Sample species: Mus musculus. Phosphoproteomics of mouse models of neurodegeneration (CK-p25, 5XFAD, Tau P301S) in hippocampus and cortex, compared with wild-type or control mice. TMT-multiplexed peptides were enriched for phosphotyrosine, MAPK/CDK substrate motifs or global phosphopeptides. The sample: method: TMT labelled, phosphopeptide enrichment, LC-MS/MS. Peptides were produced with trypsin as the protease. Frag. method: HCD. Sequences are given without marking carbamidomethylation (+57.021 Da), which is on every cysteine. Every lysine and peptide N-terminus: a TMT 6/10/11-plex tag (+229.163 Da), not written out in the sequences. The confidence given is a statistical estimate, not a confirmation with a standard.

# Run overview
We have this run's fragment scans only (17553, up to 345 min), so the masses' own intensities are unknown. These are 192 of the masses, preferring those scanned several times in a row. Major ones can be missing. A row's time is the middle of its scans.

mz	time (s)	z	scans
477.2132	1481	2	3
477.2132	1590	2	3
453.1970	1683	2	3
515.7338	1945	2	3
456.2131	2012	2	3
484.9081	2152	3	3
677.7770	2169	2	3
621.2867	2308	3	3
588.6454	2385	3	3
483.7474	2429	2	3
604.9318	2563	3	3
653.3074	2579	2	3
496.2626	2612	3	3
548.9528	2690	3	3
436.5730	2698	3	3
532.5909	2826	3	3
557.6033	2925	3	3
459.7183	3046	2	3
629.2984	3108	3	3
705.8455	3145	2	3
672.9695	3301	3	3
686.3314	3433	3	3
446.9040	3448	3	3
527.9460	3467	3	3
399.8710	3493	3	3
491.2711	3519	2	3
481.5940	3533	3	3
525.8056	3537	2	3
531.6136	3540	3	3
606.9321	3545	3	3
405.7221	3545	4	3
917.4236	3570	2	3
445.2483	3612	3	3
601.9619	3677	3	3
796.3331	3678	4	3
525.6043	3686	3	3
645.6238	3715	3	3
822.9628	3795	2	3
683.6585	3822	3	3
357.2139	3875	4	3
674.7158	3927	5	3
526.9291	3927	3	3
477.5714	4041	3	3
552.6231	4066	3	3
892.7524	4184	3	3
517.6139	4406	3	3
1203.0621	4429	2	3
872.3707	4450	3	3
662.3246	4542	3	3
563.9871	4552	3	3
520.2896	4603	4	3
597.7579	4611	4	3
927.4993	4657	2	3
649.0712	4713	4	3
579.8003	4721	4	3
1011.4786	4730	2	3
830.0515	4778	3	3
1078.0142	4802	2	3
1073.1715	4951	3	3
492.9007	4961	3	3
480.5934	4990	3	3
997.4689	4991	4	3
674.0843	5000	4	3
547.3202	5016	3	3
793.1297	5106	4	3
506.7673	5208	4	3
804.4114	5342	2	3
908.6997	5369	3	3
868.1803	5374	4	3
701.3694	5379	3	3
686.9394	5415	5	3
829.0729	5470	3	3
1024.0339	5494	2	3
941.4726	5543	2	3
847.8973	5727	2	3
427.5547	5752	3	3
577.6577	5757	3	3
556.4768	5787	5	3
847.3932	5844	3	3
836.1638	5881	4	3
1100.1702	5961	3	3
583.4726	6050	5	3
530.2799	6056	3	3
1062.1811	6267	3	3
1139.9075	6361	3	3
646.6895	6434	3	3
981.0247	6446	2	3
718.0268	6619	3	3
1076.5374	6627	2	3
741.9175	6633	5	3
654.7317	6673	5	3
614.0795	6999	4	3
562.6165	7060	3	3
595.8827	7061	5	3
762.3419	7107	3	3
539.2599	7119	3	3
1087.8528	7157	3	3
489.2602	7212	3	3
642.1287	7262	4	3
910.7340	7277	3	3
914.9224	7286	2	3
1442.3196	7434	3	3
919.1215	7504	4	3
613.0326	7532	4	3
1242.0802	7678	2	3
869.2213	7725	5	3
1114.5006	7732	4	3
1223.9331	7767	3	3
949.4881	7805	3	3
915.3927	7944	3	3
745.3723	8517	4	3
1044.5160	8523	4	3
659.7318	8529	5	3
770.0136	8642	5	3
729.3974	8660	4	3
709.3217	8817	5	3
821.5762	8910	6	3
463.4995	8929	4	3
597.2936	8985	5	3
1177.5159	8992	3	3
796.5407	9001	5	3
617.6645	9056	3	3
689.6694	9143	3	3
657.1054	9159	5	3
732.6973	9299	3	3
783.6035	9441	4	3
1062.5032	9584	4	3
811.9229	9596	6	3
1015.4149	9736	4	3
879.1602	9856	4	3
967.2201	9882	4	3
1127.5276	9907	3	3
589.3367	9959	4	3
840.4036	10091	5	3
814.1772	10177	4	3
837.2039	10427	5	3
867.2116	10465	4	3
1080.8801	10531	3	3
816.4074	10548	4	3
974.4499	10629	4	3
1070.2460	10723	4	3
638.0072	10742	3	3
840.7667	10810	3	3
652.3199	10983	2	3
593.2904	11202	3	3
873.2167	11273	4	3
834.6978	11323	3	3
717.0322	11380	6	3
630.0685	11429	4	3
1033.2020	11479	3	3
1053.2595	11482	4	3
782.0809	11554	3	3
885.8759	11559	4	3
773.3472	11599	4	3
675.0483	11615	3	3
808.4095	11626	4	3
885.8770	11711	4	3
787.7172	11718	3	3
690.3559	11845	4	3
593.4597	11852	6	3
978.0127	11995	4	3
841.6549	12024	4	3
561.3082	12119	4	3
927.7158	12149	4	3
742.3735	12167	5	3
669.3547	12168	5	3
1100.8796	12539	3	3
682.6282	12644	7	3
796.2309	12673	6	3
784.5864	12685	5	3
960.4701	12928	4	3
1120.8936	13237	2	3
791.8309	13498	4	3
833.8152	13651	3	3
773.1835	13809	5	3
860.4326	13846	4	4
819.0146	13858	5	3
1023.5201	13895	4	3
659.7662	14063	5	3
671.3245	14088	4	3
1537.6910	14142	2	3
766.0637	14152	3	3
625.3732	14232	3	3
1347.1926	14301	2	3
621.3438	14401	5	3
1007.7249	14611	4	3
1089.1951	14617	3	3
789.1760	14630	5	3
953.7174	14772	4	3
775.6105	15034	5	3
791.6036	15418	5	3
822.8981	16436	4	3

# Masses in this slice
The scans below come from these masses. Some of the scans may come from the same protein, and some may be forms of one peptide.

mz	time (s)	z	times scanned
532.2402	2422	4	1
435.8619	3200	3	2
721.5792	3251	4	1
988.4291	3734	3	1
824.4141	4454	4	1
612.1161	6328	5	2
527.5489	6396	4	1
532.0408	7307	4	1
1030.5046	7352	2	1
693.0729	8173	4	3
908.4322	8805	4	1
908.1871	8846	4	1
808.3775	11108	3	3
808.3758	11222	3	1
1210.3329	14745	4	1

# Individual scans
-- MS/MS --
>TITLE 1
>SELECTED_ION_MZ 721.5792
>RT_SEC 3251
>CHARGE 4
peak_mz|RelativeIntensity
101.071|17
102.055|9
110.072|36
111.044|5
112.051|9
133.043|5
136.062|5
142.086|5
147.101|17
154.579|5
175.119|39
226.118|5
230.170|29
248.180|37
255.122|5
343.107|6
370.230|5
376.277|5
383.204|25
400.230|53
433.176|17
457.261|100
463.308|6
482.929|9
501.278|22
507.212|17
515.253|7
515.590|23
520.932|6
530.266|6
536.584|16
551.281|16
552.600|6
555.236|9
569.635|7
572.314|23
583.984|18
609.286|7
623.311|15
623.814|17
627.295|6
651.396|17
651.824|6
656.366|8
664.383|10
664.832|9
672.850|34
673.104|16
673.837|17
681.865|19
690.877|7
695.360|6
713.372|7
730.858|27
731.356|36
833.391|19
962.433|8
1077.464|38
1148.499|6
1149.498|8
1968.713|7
Matches:
#1 SGT[Phospho]PPRPGSVTNM[Oxidation]QADECTATPQR: 65%
#2 S[Phospho]GTPPRPGSVTNM[Oxidation]QADECTATPQR: 30%
The doubt is over which residue is modified.
Peaks accounted for under the best match: 175.119 = y1 | 400.230 = y3 | 501.278 = y4 | 572.314 = y5 | 833.391 = y7 | 962.433 = y8 | 1077.464 = y9 | 1148.499 = y10 | 555.236 = b3 | 530.266 = b8^2+ | 623.311 = b10^2+ | 673.837 = b11^2+ | 730.858 = b12^2+ | 383.204 = y3-NH3 | 457.261 = b3-H3PO4 | 664.832 = b11-H2O^2+ | 681.865 = b12-H3PO4^2+ | 226.118 = int PQ | 101.071 = Q immonium | 102.055 = E immonium | 133.043 = C(cam) immonium | 230.170 = cleaved tag | 623.814 = b10^2+ 13C | 731.356 = b12^2+ 13C | 1149.498 = y10 13C

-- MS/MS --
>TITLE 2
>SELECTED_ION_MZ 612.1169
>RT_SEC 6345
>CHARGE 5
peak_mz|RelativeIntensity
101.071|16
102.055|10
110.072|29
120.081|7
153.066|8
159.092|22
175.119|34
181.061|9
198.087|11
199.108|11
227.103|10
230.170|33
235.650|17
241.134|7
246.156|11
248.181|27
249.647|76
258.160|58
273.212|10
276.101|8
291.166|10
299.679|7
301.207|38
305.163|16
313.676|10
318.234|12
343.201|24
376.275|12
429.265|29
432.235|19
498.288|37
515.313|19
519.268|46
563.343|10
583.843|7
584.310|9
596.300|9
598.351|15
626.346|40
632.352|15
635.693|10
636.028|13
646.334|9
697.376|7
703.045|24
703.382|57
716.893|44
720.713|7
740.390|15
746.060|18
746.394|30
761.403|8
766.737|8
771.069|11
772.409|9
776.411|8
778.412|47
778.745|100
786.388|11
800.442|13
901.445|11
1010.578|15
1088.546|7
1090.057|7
Matches:
#1 AQS[Phospho]QPESDKDHERPLPALSWAR: 98%
Peaks accounted for: 175.119 = y1 | 246.156 = y2 | 432.235 = y3 | 519.268 = y4 | 632.352 = y5 | 703.382 = y6 | 800.442 = y7 | 1010.578 = y9 | 583.843 = y10^2+ | 716.893 = y12^2+ | 635.693 = y14^3+ | 703.045 = y16^3+ | 746.060 = y17^3+ | 778.412 = y18^3+ | 301.207 = b1 | 429.265 = b2 | 498.288 = b3-H3PO4 | 626.346 = b4-H3PO4 | 273.212 = a1 | 199.108 = int PE-CO | 227.103 = int PE | 901.445 = int PESDKD | 101.071 = Q immonium | 102.055 = E immonium | 110.072 = H immonium | 159.092 = W immonium | 230.170 = cleaved tag | 636.028 = y14^3+ 13C | 746.394 = y17^3+ 13C | 778.745 = y18^3+ 13C

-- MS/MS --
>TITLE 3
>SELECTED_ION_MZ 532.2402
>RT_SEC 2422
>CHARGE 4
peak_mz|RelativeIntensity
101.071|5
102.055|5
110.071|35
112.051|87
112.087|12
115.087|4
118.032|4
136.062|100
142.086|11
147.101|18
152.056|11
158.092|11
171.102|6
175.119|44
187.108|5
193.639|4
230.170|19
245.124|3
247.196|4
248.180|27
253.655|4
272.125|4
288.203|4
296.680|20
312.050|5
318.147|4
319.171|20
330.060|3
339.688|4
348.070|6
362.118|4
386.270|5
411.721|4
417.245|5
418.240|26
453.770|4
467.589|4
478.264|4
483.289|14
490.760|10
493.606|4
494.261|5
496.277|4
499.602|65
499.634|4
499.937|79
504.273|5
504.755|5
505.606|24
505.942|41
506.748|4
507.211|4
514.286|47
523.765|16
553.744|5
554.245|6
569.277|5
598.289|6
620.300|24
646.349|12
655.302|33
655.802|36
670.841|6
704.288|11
Matches:
#1 RHS[Phospho]TEGEEGDVSDVGSR: 95%
Peaks accounted for: 175.119 = y1 | 319.171 = y3 | 418.240 = y4 | 620.300 = y6 | 386.270 = b1 | 193.639 = b1^2+ | 553.744 = b7^2+ | 704.288 = b10^2+ | 158.092 = y1-NH3 | 245.124 = y2-NH3 | 253.655 = b2-NH3^2+ | 296.680 = b3-H3PO4^2+ | 411.721 = b5-H3PO4^2+ | 504.755 = b7-H3PO4^2+ | 569.277 = b8-H3PO4^2+ | 655.302 = b10-H3PO4^2+ | 272.125 = int GDV | 102.055 = E immonium | 110.071 = H immonium | 112.087 = R-NH3 immonium | 230.170 = cleaved tag | 554.245 = b7^2+ 13C | 655.802 = b10-H3PO4^2+ 13C

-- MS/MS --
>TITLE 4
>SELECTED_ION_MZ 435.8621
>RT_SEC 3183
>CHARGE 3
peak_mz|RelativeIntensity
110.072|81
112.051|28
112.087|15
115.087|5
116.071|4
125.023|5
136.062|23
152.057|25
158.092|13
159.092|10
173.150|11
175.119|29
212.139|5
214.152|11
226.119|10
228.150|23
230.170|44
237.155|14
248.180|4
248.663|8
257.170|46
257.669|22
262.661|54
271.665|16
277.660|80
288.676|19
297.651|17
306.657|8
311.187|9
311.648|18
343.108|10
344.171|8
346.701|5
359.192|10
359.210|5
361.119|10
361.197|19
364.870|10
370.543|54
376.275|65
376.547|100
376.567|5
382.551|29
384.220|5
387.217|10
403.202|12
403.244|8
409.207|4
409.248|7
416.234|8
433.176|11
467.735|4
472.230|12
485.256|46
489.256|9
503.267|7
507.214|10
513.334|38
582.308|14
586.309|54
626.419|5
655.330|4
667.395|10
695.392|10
Matches:
#1 S[Phospho]RS[Phospho]PQWR: 99%
Peaks accounted for: 175.119 = y1 | 361.197 = y2 | 489.256 = y3 | 586.309 = y4 | 158.092 = y1-NH3 | 344.171 = y2-NH3 | 472.230 = y3-NH3 | 655.330 = y5-H3PO4 | 228.150 = b2-H3PO4^2+ | 311.648 = b3-H3PO4^2+ | 403.202 = parent-H3PO4^3+ | 112.087 = R-NH3 immonium | 159.092 = W immonium | 230.170 = cleaved tag

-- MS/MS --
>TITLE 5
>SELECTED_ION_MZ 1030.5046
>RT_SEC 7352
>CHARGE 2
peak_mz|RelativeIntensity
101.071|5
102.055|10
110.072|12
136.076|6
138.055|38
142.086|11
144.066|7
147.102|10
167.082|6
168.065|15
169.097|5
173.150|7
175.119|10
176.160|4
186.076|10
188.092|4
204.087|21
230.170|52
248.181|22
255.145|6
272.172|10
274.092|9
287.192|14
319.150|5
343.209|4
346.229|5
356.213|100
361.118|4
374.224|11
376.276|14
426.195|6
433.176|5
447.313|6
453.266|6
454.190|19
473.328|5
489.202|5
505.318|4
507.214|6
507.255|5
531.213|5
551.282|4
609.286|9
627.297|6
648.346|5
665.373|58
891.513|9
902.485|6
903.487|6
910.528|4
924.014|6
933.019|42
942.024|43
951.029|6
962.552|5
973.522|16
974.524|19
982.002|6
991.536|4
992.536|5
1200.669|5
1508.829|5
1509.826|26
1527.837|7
Matches:
#1 GS[Phospho]PPLLDAPAS[Phospho]PPQAPR: 99%
Peaks accounted for: 175.119 = y1 | 272.172 = y2 | 343.209 = y3 | 665.373 = y6 | 287.192 = b1 | 454.190 = b2 | 255.145 = y2-NH3 | 648.346 = y6-NH3 | 902.485 = y9-H3PO4 | 973.522 = y10-H3PO4 | 1508.829 = y15-H3PO4 | 356.213 = b2-H3PO4 | 453.266 = b3-H3PO4 | 891.513 = b7-H3PO4 | 962.552 = b8-H3PO4 | 426.195 = a2 | 101.071 = Q immonium | 230.170 = cleaved tag | 903.487 = y9-H3PO4 13C | 974.524 = y10-H3PO4 13C

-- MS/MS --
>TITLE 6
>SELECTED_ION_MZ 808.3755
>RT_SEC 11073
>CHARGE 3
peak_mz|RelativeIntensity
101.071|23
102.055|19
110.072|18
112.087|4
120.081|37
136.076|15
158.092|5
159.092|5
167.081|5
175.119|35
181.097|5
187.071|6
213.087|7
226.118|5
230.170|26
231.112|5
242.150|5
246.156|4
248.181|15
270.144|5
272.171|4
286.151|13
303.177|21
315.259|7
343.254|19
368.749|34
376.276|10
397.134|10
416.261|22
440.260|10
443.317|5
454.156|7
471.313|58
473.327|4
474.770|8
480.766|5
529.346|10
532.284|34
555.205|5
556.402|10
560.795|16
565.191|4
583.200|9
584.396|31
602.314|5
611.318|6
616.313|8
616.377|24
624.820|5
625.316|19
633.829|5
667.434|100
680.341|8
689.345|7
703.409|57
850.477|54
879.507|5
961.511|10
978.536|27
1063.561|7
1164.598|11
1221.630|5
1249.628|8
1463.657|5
Matches:
#1 LQIT[Phospho]PDS[Phospho]N[Deamidated]GEQFSSLIQR: 85%
#2 anything else: 15%
Peaks accounted for: 175.119 = y1 | 303.177 = y2 | 416.261 = y3 | 529.346 = y4 | 616.377 = y5 | 703.409 = y6 | 850.477 = y7 | 978.536 = y8 | 1164.598 = y10 | 343.254 = b1 | 471.313 = b2 | 584.396 = b3 | 158.092 = y1-NH3 | 286.151 = y2-NH3 | 961.511 = y8-NH3 | 480.766 = y8-H2O^2+ | 667.434 = b4-H3PO4 | 879.507 = b6-H3PO4 | 315.259 = a1 | 443.317 = a2 | 556.402 = a3 | 187.071 = int GE | 213.087 = int PD | 242.150 = int QI | 101.071 = Q immonium | 102.055 = E immonium | 112.087 = R-NH3 immonium | 120.081 = F immonium | 230.170 = cleaved tag

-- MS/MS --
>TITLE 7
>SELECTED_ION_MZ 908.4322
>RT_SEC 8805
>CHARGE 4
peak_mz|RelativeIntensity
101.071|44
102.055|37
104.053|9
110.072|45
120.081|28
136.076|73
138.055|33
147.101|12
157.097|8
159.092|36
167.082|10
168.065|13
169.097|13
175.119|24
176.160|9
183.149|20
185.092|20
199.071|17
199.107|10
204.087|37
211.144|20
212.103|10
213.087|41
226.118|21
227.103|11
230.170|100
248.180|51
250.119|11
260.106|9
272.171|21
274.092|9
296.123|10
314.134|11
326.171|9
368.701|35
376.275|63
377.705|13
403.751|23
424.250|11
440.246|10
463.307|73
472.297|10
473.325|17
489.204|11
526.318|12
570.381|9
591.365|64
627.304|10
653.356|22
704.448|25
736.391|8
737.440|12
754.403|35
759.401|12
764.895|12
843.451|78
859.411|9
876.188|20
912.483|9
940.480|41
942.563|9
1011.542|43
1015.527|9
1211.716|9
Matches:
#1 GHTQTWPDTSS[Phospho]PEVMQTQVES[Phospho]PLLQSK via the M+1 peak: 50%
#2 GHTQTWPDTS[Phospho]SPEVMQTQVES[Phospho]PLLQSK via the M+1 peak: 10%
#3 GHTQTWPDTS[Phospho]S[Phospho]PEVMQTQVESPLLQSK via the M+1 peak: 10%
#4 anything else: 30%
The doubt is over which residue is modified.
Peaks accounted for under the best match: 376.275 = y1 | 463.307 = y2 | 591.365 = y3 | 704.448 = y4 | 424.250 = b2 | 653.356 = b4 | 754.403 = b5 | 377.705 = b5^2+ | 940.480 = b6 | 627.304 = b9^2+ | 1211.716 = y9-H3PO4 | 736.391 = b5-H2O | 368.701 = b5-H2O^2+ | 912.483 = a6 | 296.123 = int PDT-H2O | 314.134 = int PDT | 326.171 = int PEV | 101.071 = Q immonium | 102.055 = E immonium | 104.053 = M immonium | 110.072 = H immonium | 159.092 = W immonium | 230.170 = cleaved tag

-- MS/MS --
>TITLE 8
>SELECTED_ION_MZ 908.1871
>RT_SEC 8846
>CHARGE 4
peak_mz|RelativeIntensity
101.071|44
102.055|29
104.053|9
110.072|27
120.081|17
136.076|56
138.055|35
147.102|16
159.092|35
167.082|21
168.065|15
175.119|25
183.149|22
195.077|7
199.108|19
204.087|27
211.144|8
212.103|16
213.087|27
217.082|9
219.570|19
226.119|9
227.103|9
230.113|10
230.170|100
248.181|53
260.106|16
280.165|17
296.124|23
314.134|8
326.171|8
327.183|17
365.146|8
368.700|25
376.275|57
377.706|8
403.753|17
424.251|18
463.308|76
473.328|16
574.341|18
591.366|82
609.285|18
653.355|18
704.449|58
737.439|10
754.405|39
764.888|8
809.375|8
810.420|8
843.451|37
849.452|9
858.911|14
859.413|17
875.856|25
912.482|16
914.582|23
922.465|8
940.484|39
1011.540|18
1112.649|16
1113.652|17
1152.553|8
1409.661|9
Matches:
#1 GHTQTWPDTSS[Phospho]PEVMQTQVES[Phospho]PLLQSK: 50%
#2 GHTQTWPDTS[Phospho]SPEVMQTQVES[Phospho]PLLQSK: 15%
#3 GHTQTWPDT[Phospho]SSPEVMQTQVES[Phospho]PLLQSK: 10%
#4 GHTQTWPDTSSPEVMQT[Phospho]QVES[Phospho]PLLQSK: 5%
#5 anything else: 20%
The doubt is over which residue is modified.
Peaks accounted for under the best match: 376.275 = y1 | 463.308 = y2 | 591.366 = y3 | 704.449 = y4 | 914.582 = y6 | 424.251 = b2 | 653.355 = b4 | 327.183 = b4^2+ | 754.405 = b5 | 377.706 = b5^2+ | 940.484 = b6 | 1152.553 = b8 | 574.341 = y3-NH3 | 1112.649 = y8-H3PO4 | 368.700 = b5-H2O^2+ | 922.465 = b6-H2O | 1409.661 = b11-H3PO4 | 296.124 = int PDT-H2O | 314.134 = int PDT | 326.171 = int PEV | 101.071 = Q immonium | 102.055 = E immonium | 104.053 = M immonium | 110.072 = H immonium | 159.092 = W immonium | 230.170 = cleaved tag | 1113.652 = y8-H3PO4 13C

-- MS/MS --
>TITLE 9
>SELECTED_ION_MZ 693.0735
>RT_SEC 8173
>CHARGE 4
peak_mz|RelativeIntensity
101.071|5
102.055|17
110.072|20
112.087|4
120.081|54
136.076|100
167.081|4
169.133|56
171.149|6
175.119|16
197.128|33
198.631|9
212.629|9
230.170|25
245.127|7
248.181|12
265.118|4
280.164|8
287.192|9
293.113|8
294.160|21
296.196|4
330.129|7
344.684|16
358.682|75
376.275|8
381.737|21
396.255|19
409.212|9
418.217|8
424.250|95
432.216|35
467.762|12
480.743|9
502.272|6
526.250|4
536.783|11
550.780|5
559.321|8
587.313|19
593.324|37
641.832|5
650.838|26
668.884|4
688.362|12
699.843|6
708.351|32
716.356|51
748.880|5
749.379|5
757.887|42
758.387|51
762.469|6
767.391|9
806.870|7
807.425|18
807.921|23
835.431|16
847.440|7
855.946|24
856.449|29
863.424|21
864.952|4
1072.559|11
Matches:
#1 GHYEFPVVDDLS[Phospho]S[Phospho]GDTKER: 99%
Peaks accounted for: 175.119 = y1 | 762.469 = y4 | 381.737 = y4^2+ | 467.762 = y6^2+ | 287.192 = b1 | 424.250 = b2 | 212.629 = b2^2+ | 587.313 = b3 | 294.160 = b3^2+ | 716.356 = b4 | 358.682 = b4^2+ | 863.424 = b5 | 432.216 = b5^2+ | 480.743 = b6^2+ | 502.272 = y7-H3PO4^2+ | 806.870 = y12-H3PO4^2+ | 396.255 = a2 | 559.321 = a3 | 688.362 = a4 | 835.431 = a5 | 169.133 = int PV-CO | 197.128 = int PV | 245.127 = int FP | 265.118 = int YE-CO | 293.113 = int YE | 296.196 = int PVV | 330.129 = int VDD | 526.250 = int PVVDD | 102.055 = E immonium | 110.072 = H immonium | 112.087 = R-NH3 immonium | 120.081 = F immonium | 136.076 = Y immonium | 230.170 = cleaved tag

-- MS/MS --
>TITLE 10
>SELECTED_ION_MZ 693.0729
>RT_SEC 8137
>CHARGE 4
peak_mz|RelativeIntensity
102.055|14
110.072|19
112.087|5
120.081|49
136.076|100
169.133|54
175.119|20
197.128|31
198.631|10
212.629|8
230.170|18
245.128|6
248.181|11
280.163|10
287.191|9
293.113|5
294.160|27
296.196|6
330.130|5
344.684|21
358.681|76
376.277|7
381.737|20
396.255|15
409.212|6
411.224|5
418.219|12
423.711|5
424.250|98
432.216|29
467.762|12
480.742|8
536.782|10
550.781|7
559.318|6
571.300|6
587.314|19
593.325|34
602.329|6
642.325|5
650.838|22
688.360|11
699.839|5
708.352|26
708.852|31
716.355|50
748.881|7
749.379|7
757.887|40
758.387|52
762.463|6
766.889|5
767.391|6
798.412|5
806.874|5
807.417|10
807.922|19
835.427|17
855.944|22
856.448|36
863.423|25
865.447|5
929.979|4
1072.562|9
The same precursor as scan 9. The peaks in common include that scan's b4^2+, b5, b5^2+, b6^2+, y1, y4, y4^2+ and y6^2+.
Matches:
#1 GHYEFPVVDDLS[Phospho]S[Phospho]GDTKER: 99%
Peaks accounted for: 175.119 = y1 | 762.463 = y4 | 381.737 = y4^2+ | 467.762 = y6^2+ | 287.191 = b1 | 424.250 = b2 | 212.629 = b2^2+ | 587.314 = b3 | 294.160 = b3^2+ | 716.355 = b4 | 358.681 = b4^2+ | 863.423 = b5 | 432.216 = b5^2+ | 480.742 = b6^2+ | 806.874 = y12-H3PO4^2+ | 396.255 = a2 | 559.318 = a3 | 688.360 = a4 | 835.427 = a5 | 169.133 = int PV-CO | 197.128 = int PV | 245.128 = int FP | 293.113 = int YE | 296.196 = int PVV | 330.130 = int VDD | 411.224 = int PVVD | 102.055 = E immonium | 110.072 = H immonium | 112.087 = R-NH3 immonium | 120.081 = F immonium | 136.076 = Y immonium | 230.170 = cleaved tag

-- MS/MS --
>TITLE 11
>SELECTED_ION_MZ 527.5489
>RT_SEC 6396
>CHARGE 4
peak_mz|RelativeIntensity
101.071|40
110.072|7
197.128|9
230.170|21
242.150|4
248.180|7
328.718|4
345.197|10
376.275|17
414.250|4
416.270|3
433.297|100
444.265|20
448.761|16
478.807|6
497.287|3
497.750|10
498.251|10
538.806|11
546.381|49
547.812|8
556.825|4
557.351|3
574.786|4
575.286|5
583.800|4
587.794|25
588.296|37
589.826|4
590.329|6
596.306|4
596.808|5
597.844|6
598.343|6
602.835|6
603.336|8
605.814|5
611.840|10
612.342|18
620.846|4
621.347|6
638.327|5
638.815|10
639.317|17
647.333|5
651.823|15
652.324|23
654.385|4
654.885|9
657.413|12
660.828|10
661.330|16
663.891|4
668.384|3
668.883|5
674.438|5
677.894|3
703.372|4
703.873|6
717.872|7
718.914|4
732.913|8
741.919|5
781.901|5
Matches:
#1 DVINRS[Phospho]PTQLQLGK: 99%
Peaks accounted for: 376.275 = y1 | 433.297 = y2 | 546.381 = y3 | 674.438 = y4 | 345.197 = b1 | 444.265 = b2 | 557.351 = b3 | 414.250 = b5^2+ | 497.750 = b6^2+ | 660.828 = b9^2+ | 657.413 = y4-NH3 | 448.761 = b6-H3PO4^2+ | 497.287 = b7-H3PO4^2+ | 547.812 = b8-H3PO4^2+ | 587.794 = b8-H2O^2+ | 611.840 = b9-H3PO4^2+ | 651.823 = b9-H2O^2+ | 668.384 = b10-H3PO4^2+ | 416.270 = a2 | 242.150 = int QL | 101.071 = Q immonium | 230.170 = cleaved tag | 498.251 = b6^2+ 13C | 588.296 = b8-H2O^2+ 13C | 652.324 = b9-H2O^2+ 13C | 668.883 = b10-H3PO4^2+ 13C

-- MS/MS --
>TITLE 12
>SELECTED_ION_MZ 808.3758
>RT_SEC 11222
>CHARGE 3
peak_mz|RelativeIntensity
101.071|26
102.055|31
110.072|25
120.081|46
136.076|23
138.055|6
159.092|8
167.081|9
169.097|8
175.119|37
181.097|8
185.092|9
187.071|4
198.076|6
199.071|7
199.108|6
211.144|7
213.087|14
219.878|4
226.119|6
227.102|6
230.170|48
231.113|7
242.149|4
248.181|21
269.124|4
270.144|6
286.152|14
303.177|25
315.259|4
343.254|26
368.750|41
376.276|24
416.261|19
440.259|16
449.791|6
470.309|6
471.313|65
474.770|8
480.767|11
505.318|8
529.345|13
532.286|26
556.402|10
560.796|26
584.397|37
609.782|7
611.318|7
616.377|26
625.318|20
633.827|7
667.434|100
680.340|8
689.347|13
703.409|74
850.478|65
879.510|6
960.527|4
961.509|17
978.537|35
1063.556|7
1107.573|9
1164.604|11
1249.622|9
Same precursor as scan 6, but 2 min later. Recurring here: scan 6's y2, y3, y4, y5, y6, y7, y8 and y10.
Matches:
#1 LQIT[Phospho]PDS[Phospho]N[Deamidated]GEQFSSLIQR: 90%
Peaks accounted for: 175.119 = y1 | 303.177 = y2 | 416.261 = y3 | 529.345 = y4 | 616.377 = y5 | 703.409 = y6 | 850.478 = y7 | 978.537 = y8 | 1107.573 = y9 | 1164.604 = y10 | 343.254 = b1 | 471.313 = b2 | 584.397 = b3 | 286.152 = y2-NH3 | 960.527 = y8-H2O | 961.509 = y8-NH3 | 480.767 = y8-H2O^2+ | 667.434 = b4-H3PO4 | 879.510 = b6-H3PO4 | 315.259 = a1 | 556.402 = a3 | 185.092 = int PD-CO | 187.071 = int GE | 213.087 = int PD | 242.149 = int QI | 101.071 = Q immonium | 102.055 = E immonium | 120.081 = F immonium | 230.170 = cleaved tag

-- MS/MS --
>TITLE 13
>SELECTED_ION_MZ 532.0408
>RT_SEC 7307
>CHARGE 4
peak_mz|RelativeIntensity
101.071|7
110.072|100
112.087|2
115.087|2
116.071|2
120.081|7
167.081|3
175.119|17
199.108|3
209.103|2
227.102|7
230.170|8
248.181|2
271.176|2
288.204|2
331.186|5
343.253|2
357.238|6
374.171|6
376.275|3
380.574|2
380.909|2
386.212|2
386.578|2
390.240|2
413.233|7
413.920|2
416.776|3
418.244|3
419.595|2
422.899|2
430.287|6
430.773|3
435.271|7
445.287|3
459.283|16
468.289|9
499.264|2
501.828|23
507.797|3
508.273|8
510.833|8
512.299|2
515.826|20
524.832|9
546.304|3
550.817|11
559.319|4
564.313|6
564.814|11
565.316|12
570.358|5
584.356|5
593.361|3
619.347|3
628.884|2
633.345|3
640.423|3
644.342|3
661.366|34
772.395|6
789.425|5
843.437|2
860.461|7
Matches:
#1 KGS[Phospho]FGLHAQPEFLR: 99%
Peaks accounted for: 175.119 = y1 | 288.204 = y2 | 435.271 = y3 | 564.313 = y4 | 661.366 = y5 | 331.186 = y5^2+ | 789.425 = y6 | 860.461 = y7 | 499.264 = y8^2+ | 508.273 = b5^2+ | 564.814 = b6^2+ | 633.345 = b7^2+ | 271.176 = y2-NH3 | 418.244 = y3-NH3 | 546.304 = y4-H2O | 644.342 = y5-NH3 | 772.395 = y6-NH3 | 386.212 = y6-H2O^2+ | 843.437 = y7-NH3 | 357.238 = b3-H3PO4^2+ | 430.773 = b4-H3PO4^2+ | 459.283 = b5-H3PO4^2+ | 515.826 = b6-H3PO4^2+ | 584.356 = b7-H3PO4^2+ | 199.108 = int PE-CO | 209.103 = int HA | 227.102 = int PE | 374.171 = int PEF | 101.071 = Q immonium | 110.072 = H immonium | 112.087 = R-NH3 immonium | 120.081 = F immonium | 230.170 = cleaved tag | 565.316 = b6^2+ 13C

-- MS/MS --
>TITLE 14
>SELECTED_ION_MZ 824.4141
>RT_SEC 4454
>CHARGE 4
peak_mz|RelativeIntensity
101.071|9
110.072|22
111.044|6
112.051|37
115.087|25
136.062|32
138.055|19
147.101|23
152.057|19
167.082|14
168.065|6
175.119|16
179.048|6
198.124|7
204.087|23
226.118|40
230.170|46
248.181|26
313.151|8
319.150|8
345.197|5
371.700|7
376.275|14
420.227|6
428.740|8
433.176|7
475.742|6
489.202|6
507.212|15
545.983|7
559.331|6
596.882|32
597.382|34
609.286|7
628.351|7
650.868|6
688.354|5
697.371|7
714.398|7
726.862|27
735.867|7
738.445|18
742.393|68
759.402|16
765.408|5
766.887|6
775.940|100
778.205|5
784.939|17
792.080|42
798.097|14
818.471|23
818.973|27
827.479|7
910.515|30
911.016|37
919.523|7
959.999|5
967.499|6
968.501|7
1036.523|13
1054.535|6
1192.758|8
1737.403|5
Matches:
#1 DTLS[Phospho]NPQSPQPS[Phospho]PYNSPKPQHK: 60%
#2 DTLS[Phospho]NPQSPQPSPYNS[Phospho]PKPQHK: 35%
#3 DTLS[Phospho]NPQS[Phospho]PQPSPYNSPKPQHK: 5%
The doubt is over which residue is modified.
Peaks accounted for under the best match: 376.275 = y1 | 738.445 = y4 | 1192.758 = y6 | 596.882 = y6^2+ | 827.479 = y10^2+ | 345.197 = b1 | 559.331 = b3 | 818.471 = y10-H2O^2+ | 818.973 = y10-NH3^2+ | 910.515 = y12-H3PO4^2+ | 628.351 = b4-H3PO4 | 742.393 = b5-H3PO4 | 967.499 = b7-H3PO4 | 1054.535 = b8-H3PO4 | 313.151 = int PQS | 101.071 = Q immonium | 110.072 = H immonium | 230.170 = cleaved tag | 597.382 = y6^2+ 13C | 911.016 = y12-H3PO4^2+ 13C | 968.501 = b7-H3PO4 13C

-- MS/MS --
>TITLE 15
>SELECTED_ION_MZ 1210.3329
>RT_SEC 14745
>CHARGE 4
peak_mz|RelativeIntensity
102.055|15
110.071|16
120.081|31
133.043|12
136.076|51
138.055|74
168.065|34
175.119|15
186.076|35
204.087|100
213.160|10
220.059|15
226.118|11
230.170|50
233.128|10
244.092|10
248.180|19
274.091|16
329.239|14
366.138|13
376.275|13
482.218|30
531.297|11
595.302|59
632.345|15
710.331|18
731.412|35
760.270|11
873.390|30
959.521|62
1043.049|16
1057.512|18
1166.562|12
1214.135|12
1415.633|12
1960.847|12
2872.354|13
Matches: unassigned

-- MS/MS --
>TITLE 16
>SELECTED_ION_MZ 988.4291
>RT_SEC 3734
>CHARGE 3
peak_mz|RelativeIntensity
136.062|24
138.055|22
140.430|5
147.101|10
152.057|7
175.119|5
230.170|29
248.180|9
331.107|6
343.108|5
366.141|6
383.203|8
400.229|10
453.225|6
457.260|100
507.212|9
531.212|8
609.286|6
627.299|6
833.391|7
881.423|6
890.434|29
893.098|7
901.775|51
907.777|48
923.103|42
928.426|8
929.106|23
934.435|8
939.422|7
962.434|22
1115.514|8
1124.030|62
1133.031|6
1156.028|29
Matches:
#1 SGT[Phospho]PPRPGS[Phospho]VTNM[Oxidation]QADECTATPQR: 40%
#2 SGT[Phospho]PPRPGSVT[Phospho]NM[Oxidation]QADECTATPQR: 25%
#3 S[Phospho]GTPPRPGS[Phospho]VTNM[Oxidation]QADECTATPQR: 15%
#4 S[Phospho]GTPPRPGSVT[Phospho]NM[Oxidation]QADECTATPQR: 10%
The doubt is over which residue is modified.
Peaks accounted for under the best match: 175.119 = y1 | 400.229 = y3 | 833.391 = y7 | 962.434 = y8 | 453.225 = b6^2+ | 383.203 = y3-NH3 | 1156.028 = y21-H3PO4^2+ | 457.260 = b3-H3PO4 | 230.170 = cleaved tag

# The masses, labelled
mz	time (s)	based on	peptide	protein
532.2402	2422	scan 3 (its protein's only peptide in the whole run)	RHS[Phospho]TEGEEGDVSDVGSR	Fbxo41 (rests on one peptide)
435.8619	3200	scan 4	S[Phospho]RS[Phospho]PQWR	Srrm2
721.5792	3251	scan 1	SGT[Phospho]PPRPGSVTNM[Oxidation]QADECTATPQR (site uncertain)	Srrm2
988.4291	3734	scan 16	SGT[Phospho]PPRPGS[Phospho]VTNM[Oxidation]QADECTATPQR (site uncertain)	Srrm2
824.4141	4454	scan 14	DTLS[Phospho]NPQSPQPS[Phospho]PYNSPKPQHK (site uncertain)	Nedd4l
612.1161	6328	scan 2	AQS[Phospho]QPESDKDHERPLPALSWAR	Pitpnm3
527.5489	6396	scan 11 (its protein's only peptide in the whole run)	DVINRS[Phospho]PTQLQLGK	Arhgap32 (rests on one peptide)
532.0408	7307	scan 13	KGS[Phospho]FGLHAQPEFLR	Pitpnm3
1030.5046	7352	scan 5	GS[Phospho]PPLLDAPAS[Phospho]PPQAPR	Pitpnm3
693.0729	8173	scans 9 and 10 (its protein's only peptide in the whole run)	GHYEFPVVDDLS[Phospho]S[Phospho]GDTKER	Kiaa1549 (rests on one peptide)
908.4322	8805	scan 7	GHTQTWPDTSS[Phospho]PEVMQTQVES[Phospho]PLLQSK via the M+1 peak (uncertain)	Srrm2, if the peptide is right
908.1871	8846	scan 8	GHTQTWPDTSS[Phospho]PEVMQTQVES[Phospho]PLLQSK (only a guess)	Srrm2, if the peptide is right
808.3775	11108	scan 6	LQIT[Phospho]PDS[Phospho]N[Deamidated]GEQFSSLIQR	Nedd4l
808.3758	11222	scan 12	LQIT[Phospho]PDS[Phospho]N[Deamidated]GEQFSSLIQR	Nedd4l
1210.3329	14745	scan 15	unknown	-

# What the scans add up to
- Scans 1, 4 and 16: 2 peptides of Serine/arginine repetitive matrix protein 2 (Srrm2, Q8BTI8). These scans cover residues 505-511 and 821-844 of its 2703 residues. Scans 7 and 8 may belong here too.
- Scans 2, 5 and 13: 3 peptides of Membrane-associated phosphatidylinositol transfer protein 3 (Pitpnm3, Q3UHE1). These scans cover residues 494-510, 905-918 and 944-965 of its 974 residues.
- Scans 6, 12 and 14: 2 peptides of E3 ubiquitin-protein ligase NEDD4-like (Nedd4l, A0A494BAG2). These scans cover residues 316-333 and 473-494 of its 976 residues.